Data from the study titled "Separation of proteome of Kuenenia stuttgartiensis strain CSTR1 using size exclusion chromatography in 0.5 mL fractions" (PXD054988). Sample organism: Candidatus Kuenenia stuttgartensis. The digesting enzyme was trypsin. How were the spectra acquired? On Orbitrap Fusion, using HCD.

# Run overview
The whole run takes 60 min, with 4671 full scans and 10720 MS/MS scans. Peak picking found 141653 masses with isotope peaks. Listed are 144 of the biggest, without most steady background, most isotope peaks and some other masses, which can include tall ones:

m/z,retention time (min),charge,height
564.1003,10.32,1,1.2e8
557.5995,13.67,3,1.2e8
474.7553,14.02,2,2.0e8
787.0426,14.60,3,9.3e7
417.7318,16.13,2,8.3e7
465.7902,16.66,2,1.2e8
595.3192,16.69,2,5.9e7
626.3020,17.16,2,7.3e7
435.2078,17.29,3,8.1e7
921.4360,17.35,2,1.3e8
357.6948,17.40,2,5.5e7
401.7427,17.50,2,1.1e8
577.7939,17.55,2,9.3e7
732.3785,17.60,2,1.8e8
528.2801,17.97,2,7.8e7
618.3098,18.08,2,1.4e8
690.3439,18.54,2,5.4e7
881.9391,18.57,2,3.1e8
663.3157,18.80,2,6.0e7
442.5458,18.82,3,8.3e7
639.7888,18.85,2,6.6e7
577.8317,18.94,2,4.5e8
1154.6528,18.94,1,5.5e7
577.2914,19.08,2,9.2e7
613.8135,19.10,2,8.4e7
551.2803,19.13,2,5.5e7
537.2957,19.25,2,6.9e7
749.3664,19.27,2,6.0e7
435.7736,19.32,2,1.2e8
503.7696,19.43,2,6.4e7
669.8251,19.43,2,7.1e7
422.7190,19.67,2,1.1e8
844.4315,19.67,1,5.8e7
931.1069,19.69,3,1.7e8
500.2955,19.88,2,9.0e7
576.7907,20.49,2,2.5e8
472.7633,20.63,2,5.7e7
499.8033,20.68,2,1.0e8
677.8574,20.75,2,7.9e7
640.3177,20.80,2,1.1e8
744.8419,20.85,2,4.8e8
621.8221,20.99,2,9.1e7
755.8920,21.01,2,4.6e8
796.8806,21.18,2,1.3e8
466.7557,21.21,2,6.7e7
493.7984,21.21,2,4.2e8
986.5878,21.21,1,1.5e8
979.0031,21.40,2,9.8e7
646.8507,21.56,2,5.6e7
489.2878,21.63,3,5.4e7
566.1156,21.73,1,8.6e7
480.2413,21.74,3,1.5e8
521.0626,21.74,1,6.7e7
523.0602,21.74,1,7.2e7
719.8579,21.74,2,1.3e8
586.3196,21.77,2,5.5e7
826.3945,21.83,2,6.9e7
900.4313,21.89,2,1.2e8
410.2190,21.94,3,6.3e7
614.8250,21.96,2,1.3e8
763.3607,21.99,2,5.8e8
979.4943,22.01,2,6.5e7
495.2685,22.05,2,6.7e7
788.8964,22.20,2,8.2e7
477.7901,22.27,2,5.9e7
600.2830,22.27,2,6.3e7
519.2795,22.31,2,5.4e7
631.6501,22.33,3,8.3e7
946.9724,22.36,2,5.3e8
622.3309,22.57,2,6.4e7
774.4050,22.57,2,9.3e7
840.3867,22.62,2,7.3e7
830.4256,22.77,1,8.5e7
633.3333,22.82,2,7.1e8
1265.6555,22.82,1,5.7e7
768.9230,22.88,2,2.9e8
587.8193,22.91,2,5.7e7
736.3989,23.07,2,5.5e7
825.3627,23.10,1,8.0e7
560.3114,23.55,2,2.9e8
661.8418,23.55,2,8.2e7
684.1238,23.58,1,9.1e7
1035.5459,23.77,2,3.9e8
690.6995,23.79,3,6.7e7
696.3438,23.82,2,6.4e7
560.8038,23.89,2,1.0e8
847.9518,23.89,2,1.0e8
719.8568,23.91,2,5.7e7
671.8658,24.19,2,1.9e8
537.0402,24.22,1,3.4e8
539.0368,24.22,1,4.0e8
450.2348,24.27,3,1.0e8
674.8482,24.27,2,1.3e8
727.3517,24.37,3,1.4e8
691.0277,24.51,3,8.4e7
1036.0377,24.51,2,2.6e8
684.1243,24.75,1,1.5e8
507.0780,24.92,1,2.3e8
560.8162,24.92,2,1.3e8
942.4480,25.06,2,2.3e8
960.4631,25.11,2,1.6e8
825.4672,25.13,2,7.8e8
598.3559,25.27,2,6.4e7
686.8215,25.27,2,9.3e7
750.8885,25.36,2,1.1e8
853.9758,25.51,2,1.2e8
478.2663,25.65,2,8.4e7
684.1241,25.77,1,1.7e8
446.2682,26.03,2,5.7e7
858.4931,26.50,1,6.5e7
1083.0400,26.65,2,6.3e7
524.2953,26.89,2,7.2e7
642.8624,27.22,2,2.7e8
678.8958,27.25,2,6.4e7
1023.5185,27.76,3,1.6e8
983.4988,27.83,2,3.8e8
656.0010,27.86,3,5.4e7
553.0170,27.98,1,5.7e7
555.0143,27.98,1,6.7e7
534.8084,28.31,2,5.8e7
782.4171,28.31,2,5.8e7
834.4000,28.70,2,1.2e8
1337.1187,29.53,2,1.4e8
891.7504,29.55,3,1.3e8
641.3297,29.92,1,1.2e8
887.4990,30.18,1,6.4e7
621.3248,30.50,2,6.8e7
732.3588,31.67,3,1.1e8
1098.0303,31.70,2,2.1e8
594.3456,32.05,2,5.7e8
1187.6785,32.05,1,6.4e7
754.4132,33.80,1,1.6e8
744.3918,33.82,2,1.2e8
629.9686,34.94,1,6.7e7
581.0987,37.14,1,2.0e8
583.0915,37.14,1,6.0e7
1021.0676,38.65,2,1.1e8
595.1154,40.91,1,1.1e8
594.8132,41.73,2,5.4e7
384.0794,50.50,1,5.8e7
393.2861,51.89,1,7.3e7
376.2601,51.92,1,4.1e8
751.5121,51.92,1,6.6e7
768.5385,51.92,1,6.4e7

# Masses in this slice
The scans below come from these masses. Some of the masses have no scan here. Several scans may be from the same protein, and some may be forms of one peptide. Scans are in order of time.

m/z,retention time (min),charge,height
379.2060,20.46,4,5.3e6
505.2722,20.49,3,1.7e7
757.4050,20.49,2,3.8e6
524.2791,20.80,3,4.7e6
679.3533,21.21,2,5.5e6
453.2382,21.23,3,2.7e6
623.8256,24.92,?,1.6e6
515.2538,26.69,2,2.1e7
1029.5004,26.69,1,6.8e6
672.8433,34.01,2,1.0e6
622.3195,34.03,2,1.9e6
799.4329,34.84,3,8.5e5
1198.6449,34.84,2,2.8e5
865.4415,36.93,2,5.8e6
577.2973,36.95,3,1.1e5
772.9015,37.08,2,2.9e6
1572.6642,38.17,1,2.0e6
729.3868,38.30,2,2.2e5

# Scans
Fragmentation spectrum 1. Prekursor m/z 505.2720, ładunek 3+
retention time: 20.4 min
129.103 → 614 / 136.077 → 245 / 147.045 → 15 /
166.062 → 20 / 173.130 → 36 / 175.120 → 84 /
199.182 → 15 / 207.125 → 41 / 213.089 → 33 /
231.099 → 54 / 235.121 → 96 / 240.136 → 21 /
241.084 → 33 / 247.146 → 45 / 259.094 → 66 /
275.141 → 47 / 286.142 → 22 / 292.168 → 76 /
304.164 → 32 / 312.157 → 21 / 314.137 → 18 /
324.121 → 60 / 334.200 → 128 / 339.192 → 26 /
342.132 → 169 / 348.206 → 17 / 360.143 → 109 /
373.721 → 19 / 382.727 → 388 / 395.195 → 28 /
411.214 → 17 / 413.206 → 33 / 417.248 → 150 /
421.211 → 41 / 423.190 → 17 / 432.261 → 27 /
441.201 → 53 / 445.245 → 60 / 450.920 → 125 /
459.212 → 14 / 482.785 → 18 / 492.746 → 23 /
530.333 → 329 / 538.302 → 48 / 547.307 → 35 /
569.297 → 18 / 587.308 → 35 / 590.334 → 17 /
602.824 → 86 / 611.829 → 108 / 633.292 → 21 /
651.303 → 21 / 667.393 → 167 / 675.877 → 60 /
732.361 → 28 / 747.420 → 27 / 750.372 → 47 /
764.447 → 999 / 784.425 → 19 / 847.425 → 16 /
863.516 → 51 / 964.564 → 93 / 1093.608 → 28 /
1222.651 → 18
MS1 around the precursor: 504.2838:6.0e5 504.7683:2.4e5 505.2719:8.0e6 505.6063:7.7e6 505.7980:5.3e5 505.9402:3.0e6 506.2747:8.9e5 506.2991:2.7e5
Putative peptide: YKEETVPHLIER [99%]
From: Large ribosomal subunit protein uL5 (rplE, Q1Q145, Kuenenia stuttgartiensis)
Marked peaks:
* 175.120 = y1
* 304.164 = y2
* 417.248 = y3
* 530.333 = y4
* 667.393 = y5
* 334.200 = y5 2+
* 764.447 = y6
* 382.727 = y6 2+
* 863.516 = y7
* 432.261 = y7 2+
* 964.564 = y8
* 482.785 = y8 2+
* 1093.608 = y9
* 547.307 = y9 2+
* 1222.651 = y10
* 611.829 = y10 2+
* 675.877 = y11 2+
* 450.920 = y11 3+
* 292.168 = b2
* 421.211 = b3
* 651.303 = b5
* 750.372 = b6
* 847.425 = b7
* 492.746 = b8 2+
* 747.420 = y6-NH3
* 373.721 = y6-H2O 2+
* 538.302 = y9-H2O 2+
* 602.824 = y10-H2O 2+
* 275.141 = b2-NH3
* 633.292 = b5-H2O
* 732.361 = b6-H2O
* 207.125 = int PH-CO
* 213.089 = int ET-H2O
* 231.099 = int ET
* 235.121 = int PH
* 241.084 = int EE-H2O
* 259.094 = int EE
* 342.132 = int EET-H2O
* 348.206 = int PHL
* 360.143 = int EET
* 459.212 = int EETV
* 590.334 = int PHLIE
* 136.077 = imm. Y

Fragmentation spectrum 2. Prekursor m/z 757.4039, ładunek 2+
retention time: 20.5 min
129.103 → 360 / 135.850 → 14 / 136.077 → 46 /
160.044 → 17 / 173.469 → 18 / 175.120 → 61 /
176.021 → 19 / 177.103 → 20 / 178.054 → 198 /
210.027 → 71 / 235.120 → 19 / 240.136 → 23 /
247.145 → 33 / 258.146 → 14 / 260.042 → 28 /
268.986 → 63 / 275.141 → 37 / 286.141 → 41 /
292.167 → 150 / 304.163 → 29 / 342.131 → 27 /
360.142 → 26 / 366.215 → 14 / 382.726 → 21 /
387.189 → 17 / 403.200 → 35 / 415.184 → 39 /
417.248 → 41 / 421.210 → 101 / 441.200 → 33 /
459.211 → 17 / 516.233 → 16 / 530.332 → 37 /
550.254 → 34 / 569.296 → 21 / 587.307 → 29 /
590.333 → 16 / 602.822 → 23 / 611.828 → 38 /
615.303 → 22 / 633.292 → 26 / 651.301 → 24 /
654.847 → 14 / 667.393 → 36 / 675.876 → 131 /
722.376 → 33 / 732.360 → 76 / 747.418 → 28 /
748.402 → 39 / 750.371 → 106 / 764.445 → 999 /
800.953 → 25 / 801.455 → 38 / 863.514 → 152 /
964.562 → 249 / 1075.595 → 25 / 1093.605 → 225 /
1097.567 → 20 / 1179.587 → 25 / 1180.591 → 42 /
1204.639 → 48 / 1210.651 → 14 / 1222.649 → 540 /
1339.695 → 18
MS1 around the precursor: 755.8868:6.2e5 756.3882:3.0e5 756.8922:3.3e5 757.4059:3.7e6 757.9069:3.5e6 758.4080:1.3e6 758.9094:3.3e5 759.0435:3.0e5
The same neutral mass as scan 1, at another charge and at about the same time. The peaks in common include that scan's y6, y6 2+, y7, y8, y9, y10, y10 2+ and y11 2+.
Putative peptide: YKEETVPHLIER [99%]
From: Large ribosomal subunit protein uL5 (rplE, Q1Q145, Kuenenia stuttgartiensis)
Marked peaks:
* 175.120 = y1
* 304.163 = y2
* 417.248 = y3
* 530.332 = y4
* 667.393 = y5
* 764.445 = y6
* 382.726 = y6 2+
* 863.514 = y7
* 964.562 = y8
* 1093.605 = y9
* 1222.649 = y10
* 611.828 = y10 2+
* 675.876 = y11 2+
* 292.167 = b2
* 421.210 = b3
* 550.254 = b4
* 651.301 = b5
* 750.371 = b6
* 1097.567 = b9
* 1210.651 = b10
* 1339.695 = b11
* 747.418 = y6-NH3
* 1075.595 = y9-H2O
* 1204.639 = y10-H2O
* 602.822 = y10-H2O 2+
* 275.141 = b2-NH3
* 403.200 = b3-H2O
* 633.292 = b5-H2O
* 732.360 = b6-H2O
* 722.376 = a6
* 748.402 = parent-H2O 2+
* 235.120 = int PH
* 240.136 = int KE-H2O
* 258.146 = int KE
* 342.131 = int EET-H2O
* 360.142 = int EET
* 387.189 = int KEE
* 459.211 = int EETV
* 590.333 = int PHLIE
* 136.077 = imm. Y

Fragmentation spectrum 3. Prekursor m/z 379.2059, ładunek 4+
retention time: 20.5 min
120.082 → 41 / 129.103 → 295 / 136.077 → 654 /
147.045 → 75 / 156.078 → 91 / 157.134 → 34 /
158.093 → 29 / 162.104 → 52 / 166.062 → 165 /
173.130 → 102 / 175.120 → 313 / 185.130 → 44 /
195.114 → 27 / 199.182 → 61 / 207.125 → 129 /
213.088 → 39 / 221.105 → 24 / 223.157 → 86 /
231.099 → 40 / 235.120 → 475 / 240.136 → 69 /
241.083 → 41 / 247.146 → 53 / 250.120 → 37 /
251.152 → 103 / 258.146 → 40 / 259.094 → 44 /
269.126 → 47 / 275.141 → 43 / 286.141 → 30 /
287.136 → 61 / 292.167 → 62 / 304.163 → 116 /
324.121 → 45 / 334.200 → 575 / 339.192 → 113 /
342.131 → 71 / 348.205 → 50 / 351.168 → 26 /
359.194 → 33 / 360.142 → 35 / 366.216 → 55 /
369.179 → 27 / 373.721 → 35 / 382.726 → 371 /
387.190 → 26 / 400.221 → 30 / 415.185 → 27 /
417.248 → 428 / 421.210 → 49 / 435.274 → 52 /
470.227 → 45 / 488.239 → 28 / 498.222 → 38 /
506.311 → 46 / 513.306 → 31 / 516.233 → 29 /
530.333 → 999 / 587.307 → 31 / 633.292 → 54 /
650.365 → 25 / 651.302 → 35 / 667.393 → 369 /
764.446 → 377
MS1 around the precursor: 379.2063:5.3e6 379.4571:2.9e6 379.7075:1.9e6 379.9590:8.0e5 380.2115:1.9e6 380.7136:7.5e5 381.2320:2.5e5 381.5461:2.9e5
Same neutral mass as scan 1, at another charge and at about the same time. Recurring here: scan 1's y1, y2, y3, y4, y5, y5 2+, y6 and y6 2+.
Putative peptide: YKEETVPHLIER [99%]
From: Large ribosomal subunit protein uL5 (rplE, Q1Q145, Kuenenia stuttgartiensis)
Marked peaks:
* 175.120 = y1
* 304.163 = y2
* 417.248 = y3
* 530.333 = y4
* 667.393 = y5
* 334.200 = y5 2+
* 764.446 = y6
* 382.726 = y6 2+
* 292.167 = b2
* 421.210 = b3
* 651.302 = b5
* 158.093 = y1-NH3
* 287.136 = y2-NH3
* 400.221 = y3-NH3
* 513.306 = y4-NH3
* 650.365 = y5-NH3
* 373.721 = y6-H2O 2+
* 275.141 = b2-NH3
* 633.292 = b5-H2O
* 207.125 = int PH-CO
* 213.088 = int ET-H2O
* 223.157 = int HL-CO
* 231.099 = int ET
* 235.120 = int PH
* 240.136 = int KE-H2O
* 241.083 = int EE-H2O
* 251.152 = int HL
* 258.146 = int KE
* 259.094 = int EE
* 342.131 = int EET-H2O
* 348.205 = int PHL
* 360.142 = int EET
* 369.179 = int KEE-H2O
* 387.190 = int KEE
* 488.239 = int KEET
* 136.077 = imm. Y

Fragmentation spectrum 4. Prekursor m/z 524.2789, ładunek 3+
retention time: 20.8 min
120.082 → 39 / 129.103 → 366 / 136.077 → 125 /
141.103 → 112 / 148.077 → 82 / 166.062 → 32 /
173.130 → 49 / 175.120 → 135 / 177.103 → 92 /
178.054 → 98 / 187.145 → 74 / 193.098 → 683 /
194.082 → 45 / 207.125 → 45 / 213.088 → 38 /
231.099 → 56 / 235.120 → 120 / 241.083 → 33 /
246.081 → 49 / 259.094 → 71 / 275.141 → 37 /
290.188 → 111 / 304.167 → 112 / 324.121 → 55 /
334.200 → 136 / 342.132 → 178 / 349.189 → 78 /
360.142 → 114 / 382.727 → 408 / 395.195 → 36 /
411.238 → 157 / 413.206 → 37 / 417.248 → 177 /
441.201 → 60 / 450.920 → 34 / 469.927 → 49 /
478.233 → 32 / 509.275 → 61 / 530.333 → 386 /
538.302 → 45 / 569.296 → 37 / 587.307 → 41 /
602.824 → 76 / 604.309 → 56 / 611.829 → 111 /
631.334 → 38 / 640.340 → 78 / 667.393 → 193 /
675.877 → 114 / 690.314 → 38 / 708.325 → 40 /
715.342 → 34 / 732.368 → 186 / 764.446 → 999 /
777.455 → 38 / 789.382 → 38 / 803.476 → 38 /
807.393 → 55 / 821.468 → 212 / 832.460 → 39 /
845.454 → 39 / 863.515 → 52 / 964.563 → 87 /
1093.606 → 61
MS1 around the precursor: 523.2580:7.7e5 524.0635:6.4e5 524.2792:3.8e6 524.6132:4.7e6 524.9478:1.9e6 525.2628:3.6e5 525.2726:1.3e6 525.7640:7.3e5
Against scan 3, the neutral mass is about 57.02 Da heavier. Shared peaks include that scan's y1, y3, y4, y5, y5 2+, y6 and y6 2+. Shifted by that mass: that scan's b2 to 349.189, b3 to 478.233, b5 to 708.325.
Putative peptide: (cam)-YKEETVPHLIER [85%]
From: Large ribosomal subunit protein uL5 (rplE, Q1Q145, Kuenenia stuttgartiensis)
Marked peaks:
* 175.120 = y1
* 417.248 = y3
* 530.333 = y4
* 667.393 = y5
* 334.200 = y5 2+
* 764.446 = y6
* 382.727 = y6 2+
* 863.515 = y7
* 964.563 = y8
* 1093.606 = y9
* 611.829 = y10 2+
* 675.877 = y11 2+
* 450.920 = y11 3+
* 349.189 = b2
* 478.233 = b3
* 708.325 = b5
* 807.393 = b6
* 538.302 = y9-H2O 2+
* 602.824 = y10-H2O 2+
* 690.314 = b5-H2O
* 789.382 = b6-H2O
* 395.195 = b6-H2O 2+
* 193.098 = a1
* 207.125 = int PH-CO
* 213.088 = int ET-H2O
* 231.099 = int ET
* 235.120 = int PH
* 241.083 = int EE-H2O
* 259.094 = int EE
* 342.132 = int EET-H2O
* 360.142 = int EET
* 136.077 = imm. Y

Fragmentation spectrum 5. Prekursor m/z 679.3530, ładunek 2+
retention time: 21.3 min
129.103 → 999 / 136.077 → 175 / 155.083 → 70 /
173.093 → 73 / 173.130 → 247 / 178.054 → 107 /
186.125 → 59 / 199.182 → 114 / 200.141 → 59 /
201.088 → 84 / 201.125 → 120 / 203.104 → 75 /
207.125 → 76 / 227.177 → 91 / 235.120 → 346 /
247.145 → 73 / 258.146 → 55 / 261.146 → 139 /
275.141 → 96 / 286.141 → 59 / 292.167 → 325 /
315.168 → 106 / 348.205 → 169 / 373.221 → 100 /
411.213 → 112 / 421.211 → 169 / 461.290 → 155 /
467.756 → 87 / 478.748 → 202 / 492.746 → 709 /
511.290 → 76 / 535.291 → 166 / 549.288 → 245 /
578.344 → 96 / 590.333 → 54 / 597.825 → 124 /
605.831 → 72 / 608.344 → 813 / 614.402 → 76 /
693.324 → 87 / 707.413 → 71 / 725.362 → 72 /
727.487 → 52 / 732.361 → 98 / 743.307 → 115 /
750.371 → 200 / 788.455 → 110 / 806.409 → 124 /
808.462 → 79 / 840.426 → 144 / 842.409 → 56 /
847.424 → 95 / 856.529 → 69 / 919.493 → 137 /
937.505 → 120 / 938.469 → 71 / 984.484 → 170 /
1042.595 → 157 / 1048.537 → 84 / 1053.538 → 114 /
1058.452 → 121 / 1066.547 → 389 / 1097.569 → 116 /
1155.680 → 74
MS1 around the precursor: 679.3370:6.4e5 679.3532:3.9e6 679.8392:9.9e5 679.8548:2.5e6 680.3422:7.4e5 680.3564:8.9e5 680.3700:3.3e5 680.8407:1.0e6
Relative to scan 2, the neutral mass is about 156.10 Da lighter. The peaks in common include that scan's b2, b3, b6 and b9. Moved by the same mass: that scan's y3 to 261.146 (y2 here), y5 to 511.290 (y4 here), y6 to 608.344 (y5 here), y7 to 707.413 (y6 here), y8 to 808.462 (y7 here).
Putative peptide: YKEETVPHLIE [99%]
From: Large ribosomal subunit protein uL5 (rplE, Q1Q145, Kuenenia stuttgartiensis)
Marked peaks:
* 261.146 = y2
* 511.290 = y4
* 608.344 = y5
* 707.413 = y6
* 808.462 = y7
* 937.505 = y8
* 1066.547 = y9
* 597.825 = y10 2+
* 292.167 = b2
* 421.211 = b3
* 750.371 = b6
* 847.424 = b7
* 984.484 = b8
* 492.746 = b8 2+
* 1097.569 = b9
* 549.288 = b9 2+
* 605.831 = b10 2+
* 590.333 = y5-H2O
* 919.493 = y8-H2O
* 1048.537 = y9-H2O
* 275.141 = b2-NH3
* 732.361 = b6-H2O
* 173.130 = int TV-CO
* 199.182 = int LI-CO
* 201.125 = int TV
* 207.125 = int PH-CO
* 227.177 = int LI
* 235.120 = int PH
* 258.146 = int KE
* 348.205 = int PHL
* 461.290 = int PHLI
* 136.077 = imm. Y

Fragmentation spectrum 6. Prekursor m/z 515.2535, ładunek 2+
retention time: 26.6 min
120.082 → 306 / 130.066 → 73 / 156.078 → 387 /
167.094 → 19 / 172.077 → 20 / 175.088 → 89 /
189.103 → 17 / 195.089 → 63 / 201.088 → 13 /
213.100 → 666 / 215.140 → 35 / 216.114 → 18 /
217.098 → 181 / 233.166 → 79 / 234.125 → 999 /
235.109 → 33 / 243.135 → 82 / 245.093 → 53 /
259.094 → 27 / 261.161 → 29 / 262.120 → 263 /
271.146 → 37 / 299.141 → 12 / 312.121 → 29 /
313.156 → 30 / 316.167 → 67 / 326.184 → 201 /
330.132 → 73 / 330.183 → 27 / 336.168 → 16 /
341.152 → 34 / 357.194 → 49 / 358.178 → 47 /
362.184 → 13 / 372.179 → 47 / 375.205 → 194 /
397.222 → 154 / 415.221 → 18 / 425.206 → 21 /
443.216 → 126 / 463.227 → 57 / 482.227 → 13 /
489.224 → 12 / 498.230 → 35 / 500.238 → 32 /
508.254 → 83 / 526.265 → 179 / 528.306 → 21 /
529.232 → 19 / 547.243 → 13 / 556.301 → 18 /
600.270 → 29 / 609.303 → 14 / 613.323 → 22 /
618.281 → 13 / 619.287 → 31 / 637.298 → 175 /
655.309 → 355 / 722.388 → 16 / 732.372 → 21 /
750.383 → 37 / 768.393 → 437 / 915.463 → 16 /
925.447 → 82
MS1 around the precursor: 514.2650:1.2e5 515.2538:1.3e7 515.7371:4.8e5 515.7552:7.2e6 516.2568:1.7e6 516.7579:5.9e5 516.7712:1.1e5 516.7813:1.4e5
Putative peptide: NFLEEAIGH [99%]
From: Large ribosomal subunit protein uL5 (rplE, Q1Q145, Kuenenia stuttgartiensis)
Marked peaks:
* 156.078 = y1
* 213.100 = y2
* 326.184 = y3
* 397.222 = y4
* 526.265 = y5
* 655.309 = y6
* 768.393 = y7
* 915.463 = y8
* 262.120 = b2
* 375.205 = b3
* 195.089 = y2-H2O
* 508.254 = y5-H2O
* 637.298 = y6-H2O
* 750.383 = y7-H2O
* 245.093 = b2-NH3
* 357.194 = b3-H2O
* 358.178 = b3-NH3
* 234.125 = a2
* 201.088 = int EA
* 215.140 = int LE-CO
* 233.166 = int FL-CO
* 243.135 = int LE
* 259.094 = int EE
* 261.161 = int FL
* 312.121 = int EEA-H2O
* 330.132 = int EEA
* 372.179 = int LEE
* 443.216 = int LEEA
* 120.082 = imm. F

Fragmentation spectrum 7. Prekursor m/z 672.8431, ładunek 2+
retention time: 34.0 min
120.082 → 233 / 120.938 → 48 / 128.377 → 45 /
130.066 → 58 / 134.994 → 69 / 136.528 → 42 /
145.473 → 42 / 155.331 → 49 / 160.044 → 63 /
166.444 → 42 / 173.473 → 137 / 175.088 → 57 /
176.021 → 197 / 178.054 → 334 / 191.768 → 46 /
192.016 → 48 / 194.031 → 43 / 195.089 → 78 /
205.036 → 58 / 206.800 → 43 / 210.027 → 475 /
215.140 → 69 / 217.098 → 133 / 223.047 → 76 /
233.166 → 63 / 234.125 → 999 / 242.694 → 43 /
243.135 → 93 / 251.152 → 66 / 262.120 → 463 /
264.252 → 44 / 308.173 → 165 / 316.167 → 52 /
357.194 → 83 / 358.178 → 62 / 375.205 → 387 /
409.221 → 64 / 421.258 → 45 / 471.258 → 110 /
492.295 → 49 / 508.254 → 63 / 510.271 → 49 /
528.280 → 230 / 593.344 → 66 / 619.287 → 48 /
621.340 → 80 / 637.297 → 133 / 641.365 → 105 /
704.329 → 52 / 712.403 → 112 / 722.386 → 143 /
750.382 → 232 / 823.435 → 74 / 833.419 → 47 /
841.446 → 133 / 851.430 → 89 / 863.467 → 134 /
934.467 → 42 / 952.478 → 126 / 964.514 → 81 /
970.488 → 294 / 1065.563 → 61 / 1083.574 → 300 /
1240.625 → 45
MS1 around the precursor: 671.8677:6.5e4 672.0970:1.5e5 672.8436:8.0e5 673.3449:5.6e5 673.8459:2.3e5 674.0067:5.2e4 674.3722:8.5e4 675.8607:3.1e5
Compared with scan 6, this peptide measures about 315.18 Da heavier. The peaks in common include scan 6's b2 and b3. Shifted by that mass: that scan's y1 to 471.258 (y4 here), y2 to 528.280 (y5 here), y3 to 641.365 (y6 here), y4 to 712.403 (y7 here), y5 to 841.446 (y8 here).
Putative peptide: NFLEEAIGHLTT [99%]
From: Large ribosomal subunit protein uL5 (rplE, Q1Q145, Kuenenia stuttgartiensis)
Marked peaks:
* 471.258 = y4
* 528.280 = y5
* 641.365 = y6
* 712.403 = y7
* 841.446 = y8
* 970.488 = y9
* 1083.574 = y10
* 262.120 = b2
* 375.205 = b3
* 704.329 = b6
* 510.271 = y5-H2O
* 823.435 = y8-H2O
* 952.478 = y9-H2O
* 1065.563 = y10-H2O
* 357.194 = b3-H2O
* 358.178 = b3-NH3
* 234.125 = a2
* 195.089 = int GH
* 215.140 = int LT
* 243.135 = int LE
* 251.152 = int HL
* 308.173 = int IGH
* 409.221 = int GHLT
* 421.258 = int IGHL
* 120.082 = imm. F

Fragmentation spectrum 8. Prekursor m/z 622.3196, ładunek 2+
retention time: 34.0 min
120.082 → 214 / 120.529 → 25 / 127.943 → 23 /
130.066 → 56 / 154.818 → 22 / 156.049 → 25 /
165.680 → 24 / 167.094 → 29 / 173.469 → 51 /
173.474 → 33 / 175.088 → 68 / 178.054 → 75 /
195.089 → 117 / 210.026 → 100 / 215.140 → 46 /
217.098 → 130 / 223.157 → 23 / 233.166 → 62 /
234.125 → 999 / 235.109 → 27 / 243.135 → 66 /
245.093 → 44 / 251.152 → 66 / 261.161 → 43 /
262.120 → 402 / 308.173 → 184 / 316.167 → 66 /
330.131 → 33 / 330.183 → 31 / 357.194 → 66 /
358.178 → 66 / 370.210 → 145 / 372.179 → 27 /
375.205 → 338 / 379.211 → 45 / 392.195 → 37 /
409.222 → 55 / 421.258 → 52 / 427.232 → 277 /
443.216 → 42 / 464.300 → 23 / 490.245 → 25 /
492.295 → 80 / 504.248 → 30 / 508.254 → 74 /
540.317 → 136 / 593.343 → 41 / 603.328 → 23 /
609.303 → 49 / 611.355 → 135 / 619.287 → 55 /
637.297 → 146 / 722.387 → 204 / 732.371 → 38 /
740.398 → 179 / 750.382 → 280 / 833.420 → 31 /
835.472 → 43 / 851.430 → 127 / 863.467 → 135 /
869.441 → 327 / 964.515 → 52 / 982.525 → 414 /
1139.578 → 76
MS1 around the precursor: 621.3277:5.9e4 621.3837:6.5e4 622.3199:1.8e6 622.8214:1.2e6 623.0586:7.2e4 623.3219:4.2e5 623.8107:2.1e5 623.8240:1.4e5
Compared with scan 7, the neutral mass is about 101.05 Da lighter. The two peak together, so the shorter may have broken off the longer in the ion source. Shared peaks include that scan's b2 and b3. Moved by the same mass: scan 7's y4 to 370.210 (y3 here), y5 to 427.232 (y4 here), y6 to 540.317 (y5 here), y7 to 611.355 (y6 here), y8 to 740.398 (y7 here).
Putative peptide: NFLEEAIGHLT [99%]
From: Large ribosomal subunit protein uL5 (rplE, Q1Q145, Kuenenia stuttgartiensis)
Marked peaks:
* 370.210 = y3
* 427.232 = y4
* 540.317 = y5
* 611.355 = y6
* 740.398 = y7
* 869.441 = y8
* 982.525 = y9
* 262.120 = b2
* 375.205 = b3
* 504.248 = b4
* 215.140 = y2-H2O
* 409.222 = y4-H2O
* 593.343 = y6-H2O
* 722.387 = y7-H2O
* 851.430 = y8-H2O
* 964.515 = y9-H2O
* 245.093 = b2-NH3
* 357.194 = b3-H2O
* 358.178 = b3-NH3
* 234.125 = a2
* 167.094 = int GH-CO
* 195.089 = int GH
* 223.157 = int HL-CO
* 233.166 = int FL-CO
* 243.135 = int LE
* 251.152 = int HL
* 261.161 = int FL
* 308.173 = int IGH
* 330.131 = int EEA
* 372.179 = int LEE
* 379.211 = int AIGH
* 421.258 = int IGHL
* 443.216 = int LEEA
* 120.082 = imm. F

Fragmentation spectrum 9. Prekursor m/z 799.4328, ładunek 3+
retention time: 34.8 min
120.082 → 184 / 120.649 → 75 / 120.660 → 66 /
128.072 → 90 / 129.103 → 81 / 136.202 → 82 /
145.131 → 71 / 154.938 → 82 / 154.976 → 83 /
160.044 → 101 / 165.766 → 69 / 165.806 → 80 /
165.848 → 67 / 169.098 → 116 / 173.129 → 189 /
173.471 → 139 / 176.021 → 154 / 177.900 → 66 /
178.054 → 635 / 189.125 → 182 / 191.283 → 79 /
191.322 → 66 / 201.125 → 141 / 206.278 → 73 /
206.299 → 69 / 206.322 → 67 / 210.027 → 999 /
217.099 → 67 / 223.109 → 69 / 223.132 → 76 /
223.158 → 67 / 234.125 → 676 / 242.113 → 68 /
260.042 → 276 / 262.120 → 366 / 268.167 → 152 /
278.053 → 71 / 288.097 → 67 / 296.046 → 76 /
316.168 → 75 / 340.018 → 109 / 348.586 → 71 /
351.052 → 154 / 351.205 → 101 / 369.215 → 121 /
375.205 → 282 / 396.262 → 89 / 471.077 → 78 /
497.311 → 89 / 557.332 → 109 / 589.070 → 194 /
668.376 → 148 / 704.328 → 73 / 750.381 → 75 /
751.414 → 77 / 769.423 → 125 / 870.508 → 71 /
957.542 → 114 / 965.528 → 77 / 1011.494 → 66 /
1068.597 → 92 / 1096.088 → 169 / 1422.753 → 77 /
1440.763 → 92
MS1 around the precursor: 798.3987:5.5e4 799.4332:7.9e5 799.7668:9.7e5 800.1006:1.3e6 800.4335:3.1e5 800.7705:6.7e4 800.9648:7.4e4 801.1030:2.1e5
Against scan 7, the neutral mass is about 1051.60 Da heavier. Recurring here: that scan's b2, b3 and b6.
Putative peptide: NFLEEAIGHLTTISGQKPAVTVA [90%]
From: Large ribosomal subunit protein uL5 (rplE, Q1Q145, Kuenenia stuttgartiensis)
Marked peaks:
* 189.125 = y2
* 557.332 = y6
* 870.508 = y9
* 957.542 = y10
* 262.120 = b2
* 375.205 = b3
* 704.328 = b6
* 1011.494 = b9
* 1096.088 = b21-NH3 2+
* 234.125 = a2
* 268.167 = int PAV
* 369.215 = int PAVT
* 396.262 = int KPAV
* 120.082 = imm. F

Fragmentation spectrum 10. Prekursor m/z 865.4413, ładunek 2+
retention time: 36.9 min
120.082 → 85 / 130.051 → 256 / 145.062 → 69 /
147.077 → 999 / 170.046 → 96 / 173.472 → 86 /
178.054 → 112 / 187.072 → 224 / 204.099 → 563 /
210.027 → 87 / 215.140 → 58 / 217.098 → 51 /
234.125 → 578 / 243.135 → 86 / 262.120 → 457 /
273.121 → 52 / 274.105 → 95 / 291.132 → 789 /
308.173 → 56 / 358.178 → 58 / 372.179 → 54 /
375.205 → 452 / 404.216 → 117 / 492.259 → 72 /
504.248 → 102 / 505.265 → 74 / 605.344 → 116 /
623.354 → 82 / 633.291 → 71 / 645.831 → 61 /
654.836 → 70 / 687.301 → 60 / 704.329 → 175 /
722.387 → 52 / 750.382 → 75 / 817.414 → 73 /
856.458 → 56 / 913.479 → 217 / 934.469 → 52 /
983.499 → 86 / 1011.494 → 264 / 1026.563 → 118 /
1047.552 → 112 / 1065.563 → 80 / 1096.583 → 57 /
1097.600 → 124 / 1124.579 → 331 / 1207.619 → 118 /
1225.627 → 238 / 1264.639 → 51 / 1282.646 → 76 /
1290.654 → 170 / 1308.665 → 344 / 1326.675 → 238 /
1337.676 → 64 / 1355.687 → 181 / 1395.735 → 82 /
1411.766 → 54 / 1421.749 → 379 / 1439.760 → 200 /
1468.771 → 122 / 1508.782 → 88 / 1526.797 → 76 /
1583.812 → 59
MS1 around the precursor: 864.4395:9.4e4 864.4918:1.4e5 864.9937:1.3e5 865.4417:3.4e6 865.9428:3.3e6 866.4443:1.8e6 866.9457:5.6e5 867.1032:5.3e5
Compared with scan 7, this peptide measures about 385.20 Da heavier. The peaks in common include that scan's b2, b3 and b6. Moved by the same mass: scan 7's y4 to 856.458 (y8 here), y5 to 913.479 (y9 here), y6 to 1026.563 (y10 here), y7 to 1097.600 (y11 here), y9 to 1355.687 (y13 here).
Putative peptide: NFLEEAIGHLTTISGQ [99%]
From: Large ribosomal subunit protein uL5 (rplE, Q1Q145, Kuenenia stuttgartiensis)
Marked peaks:
* 147.077 = y1
* 204.099 = y2
* 291.132 = y3
* 404.216 = y4
* 505.265 = y5
* 856.458 = y8
* 913.479 = y9
* 1026.563 = y10
* 1097.600 = y11
* 1355.687 = y13
* 1468.771 = y14
* 262.120 = b2
* 375.205 = b3
* 504.248 = b4
* 633.291 = b5
* 704.329 = b6
* 817.414 = b7
* 1011.494 = b9
* 1124.579 = b10
* 1225.627 = b11
* 1326.675 = b12
* 1439.760 = b13
* 1526.797 = b14
* 1583.812 = b15
* 130.051 = y1-NH3
* 187.072 = y2-NH3
* 273.121 = y3-H2O
* 274.105 = y3-NH3
* 1337.676 = y13-H2O
* 358.178 = b3-NH3
* 687.301 = b6-NH3
* 1207.619 = b11-H2O
* 1308.665 = b12-H2O
* 654.836 = b12-H2O 2+
* 1421.749 = b13-H2O
* 1508.782 = b14-H2O
* 234.125 = a2
* 983.499 = a9
* 1096.583 = a10
* 1411.766 = a13
* 145.062 = int SG
* 215.140 = int LT
* 243.135 = int LE
* 308.173 = int IGH
* 372.179 = int LEE
* 120.082 = imm. F

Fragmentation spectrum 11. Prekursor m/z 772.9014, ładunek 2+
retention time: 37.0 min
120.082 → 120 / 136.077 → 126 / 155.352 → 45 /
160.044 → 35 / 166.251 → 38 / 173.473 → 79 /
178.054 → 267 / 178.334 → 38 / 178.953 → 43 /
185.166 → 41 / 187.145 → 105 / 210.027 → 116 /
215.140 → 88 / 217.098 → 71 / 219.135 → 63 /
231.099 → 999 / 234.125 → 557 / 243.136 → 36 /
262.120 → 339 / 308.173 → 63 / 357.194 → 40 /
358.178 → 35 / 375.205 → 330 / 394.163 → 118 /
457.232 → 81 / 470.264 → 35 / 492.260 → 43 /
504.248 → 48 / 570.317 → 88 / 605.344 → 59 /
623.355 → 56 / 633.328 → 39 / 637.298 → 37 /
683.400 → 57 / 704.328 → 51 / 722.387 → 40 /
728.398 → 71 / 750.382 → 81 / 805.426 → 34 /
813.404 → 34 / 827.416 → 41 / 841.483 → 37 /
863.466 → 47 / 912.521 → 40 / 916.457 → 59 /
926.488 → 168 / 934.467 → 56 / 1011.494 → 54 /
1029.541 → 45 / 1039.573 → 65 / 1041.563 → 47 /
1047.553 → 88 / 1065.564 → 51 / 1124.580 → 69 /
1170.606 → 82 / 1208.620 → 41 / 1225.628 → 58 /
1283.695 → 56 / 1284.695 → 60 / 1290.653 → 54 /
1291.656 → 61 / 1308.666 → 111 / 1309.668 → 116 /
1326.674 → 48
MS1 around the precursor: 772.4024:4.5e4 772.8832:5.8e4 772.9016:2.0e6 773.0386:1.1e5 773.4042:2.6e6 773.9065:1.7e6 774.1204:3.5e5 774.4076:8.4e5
Against scan 10, this peptide measures about 185.08 Da lighter. The peaks in common include that scan's b2, b3, b4, b6, b9, b10, b11 and b12. Moved by the same mass: that scan's y4 to 219.135 (y2 here), y9 to 728.398 (y7 here), y10 to 841.483 (y8 here), y11 to 912.521 (y9 here), y13 to 1170.606 (y11 here).
Putative peptide: NFLEEAIGHLTTIS [99%]
From: Large ribosomal subunit protein uL5 (rplE, Q1Q145, Kuenenia stuttgartiensis)
Marked peaks:
* 219.135 = y2
* 728.398 = y7
* 841.483 = y8
* 912.521 = y9
* 1041.563 = y10
* 1170.606 = y11
* 1283.695 = y12
* 262.120 = b2
* 375.205 = b3
* 504.248 = b4
* 704.328 = b6
* 1011.494 = b9
* 1124.580 = b10
* 1225.628 = b11
* 1326.674 = b12
* 357.194 = b3-H2O
* 358.178 = b3-NH3
* 1308.666 = b12-H2O
* 234.125 = a2
* 308.173 = int IGH
* 120.082 = imm. F
* 1284.695 = y12 13C
* 1309.668 = b12-H2O 13C

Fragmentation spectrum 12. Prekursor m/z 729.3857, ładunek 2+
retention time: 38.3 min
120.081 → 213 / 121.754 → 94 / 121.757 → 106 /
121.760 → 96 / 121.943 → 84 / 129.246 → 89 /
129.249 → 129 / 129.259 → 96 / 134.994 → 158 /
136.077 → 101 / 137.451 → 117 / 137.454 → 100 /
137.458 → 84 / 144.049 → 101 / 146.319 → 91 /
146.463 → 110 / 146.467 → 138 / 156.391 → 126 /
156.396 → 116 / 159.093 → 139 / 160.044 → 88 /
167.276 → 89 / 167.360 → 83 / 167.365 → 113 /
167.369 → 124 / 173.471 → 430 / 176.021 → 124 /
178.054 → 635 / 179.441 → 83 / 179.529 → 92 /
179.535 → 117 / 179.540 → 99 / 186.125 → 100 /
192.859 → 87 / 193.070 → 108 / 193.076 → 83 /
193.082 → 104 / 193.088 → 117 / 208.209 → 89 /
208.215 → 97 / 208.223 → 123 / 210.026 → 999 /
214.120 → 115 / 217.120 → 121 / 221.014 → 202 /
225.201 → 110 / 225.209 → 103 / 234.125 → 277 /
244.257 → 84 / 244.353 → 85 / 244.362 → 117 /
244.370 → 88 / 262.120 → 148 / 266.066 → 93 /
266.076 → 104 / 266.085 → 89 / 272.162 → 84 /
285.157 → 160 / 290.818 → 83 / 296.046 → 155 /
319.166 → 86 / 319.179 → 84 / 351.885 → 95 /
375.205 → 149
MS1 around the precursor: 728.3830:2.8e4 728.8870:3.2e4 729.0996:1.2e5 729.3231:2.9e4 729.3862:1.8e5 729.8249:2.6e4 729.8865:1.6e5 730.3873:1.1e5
Putative peptide: unknown

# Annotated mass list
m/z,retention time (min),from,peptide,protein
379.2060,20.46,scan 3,YKEETVPHLIER,rplE
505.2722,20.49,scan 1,YKEETVPHLIER,rplE
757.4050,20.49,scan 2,YKEETVPHLIER,rplE
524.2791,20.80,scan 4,(cam)-YKEETVPHLIER,rplE
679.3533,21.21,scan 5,YKEETVPHLIE,rplE
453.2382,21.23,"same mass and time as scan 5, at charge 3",YKEETVPHLIE,rplE
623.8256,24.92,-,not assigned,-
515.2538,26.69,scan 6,NFLEEAIGH,rplE
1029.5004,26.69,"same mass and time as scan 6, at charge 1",NFLEEAIGH,rplE
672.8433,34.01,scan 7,NFLEEAIGHLTT,rplE
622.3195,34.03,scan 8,NFLEEAIGHLT,rplE
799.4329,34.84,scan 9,NFLEEAIGHLTTISGQKPAVTVA,rplE
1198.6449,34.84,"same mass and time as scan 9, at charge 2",NFLEEAIGHLTTISGQKPAVTVA,rplE
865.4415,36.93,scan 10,NFLEEAIGHLTTISGQ,rplE
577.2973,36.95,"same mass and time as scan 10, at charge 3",NFLEEAIGHLTTISGQ,rplE
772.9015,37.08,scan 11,NFLEEAIGHLTTIS,rplE
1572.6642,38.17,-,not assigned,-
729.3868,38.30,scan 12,not assigned,-

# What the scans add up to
- Scans 1, 2, 3, 4, 5, 6, 7, 8, 9, 10 and 11: 8 peptides of Large ribosomal subunit protein uL5 (rplE, Q1Q145, Kuenenia stuttgartiensis). These scans cover residues 16-27 and 56-78 of its 188 residues.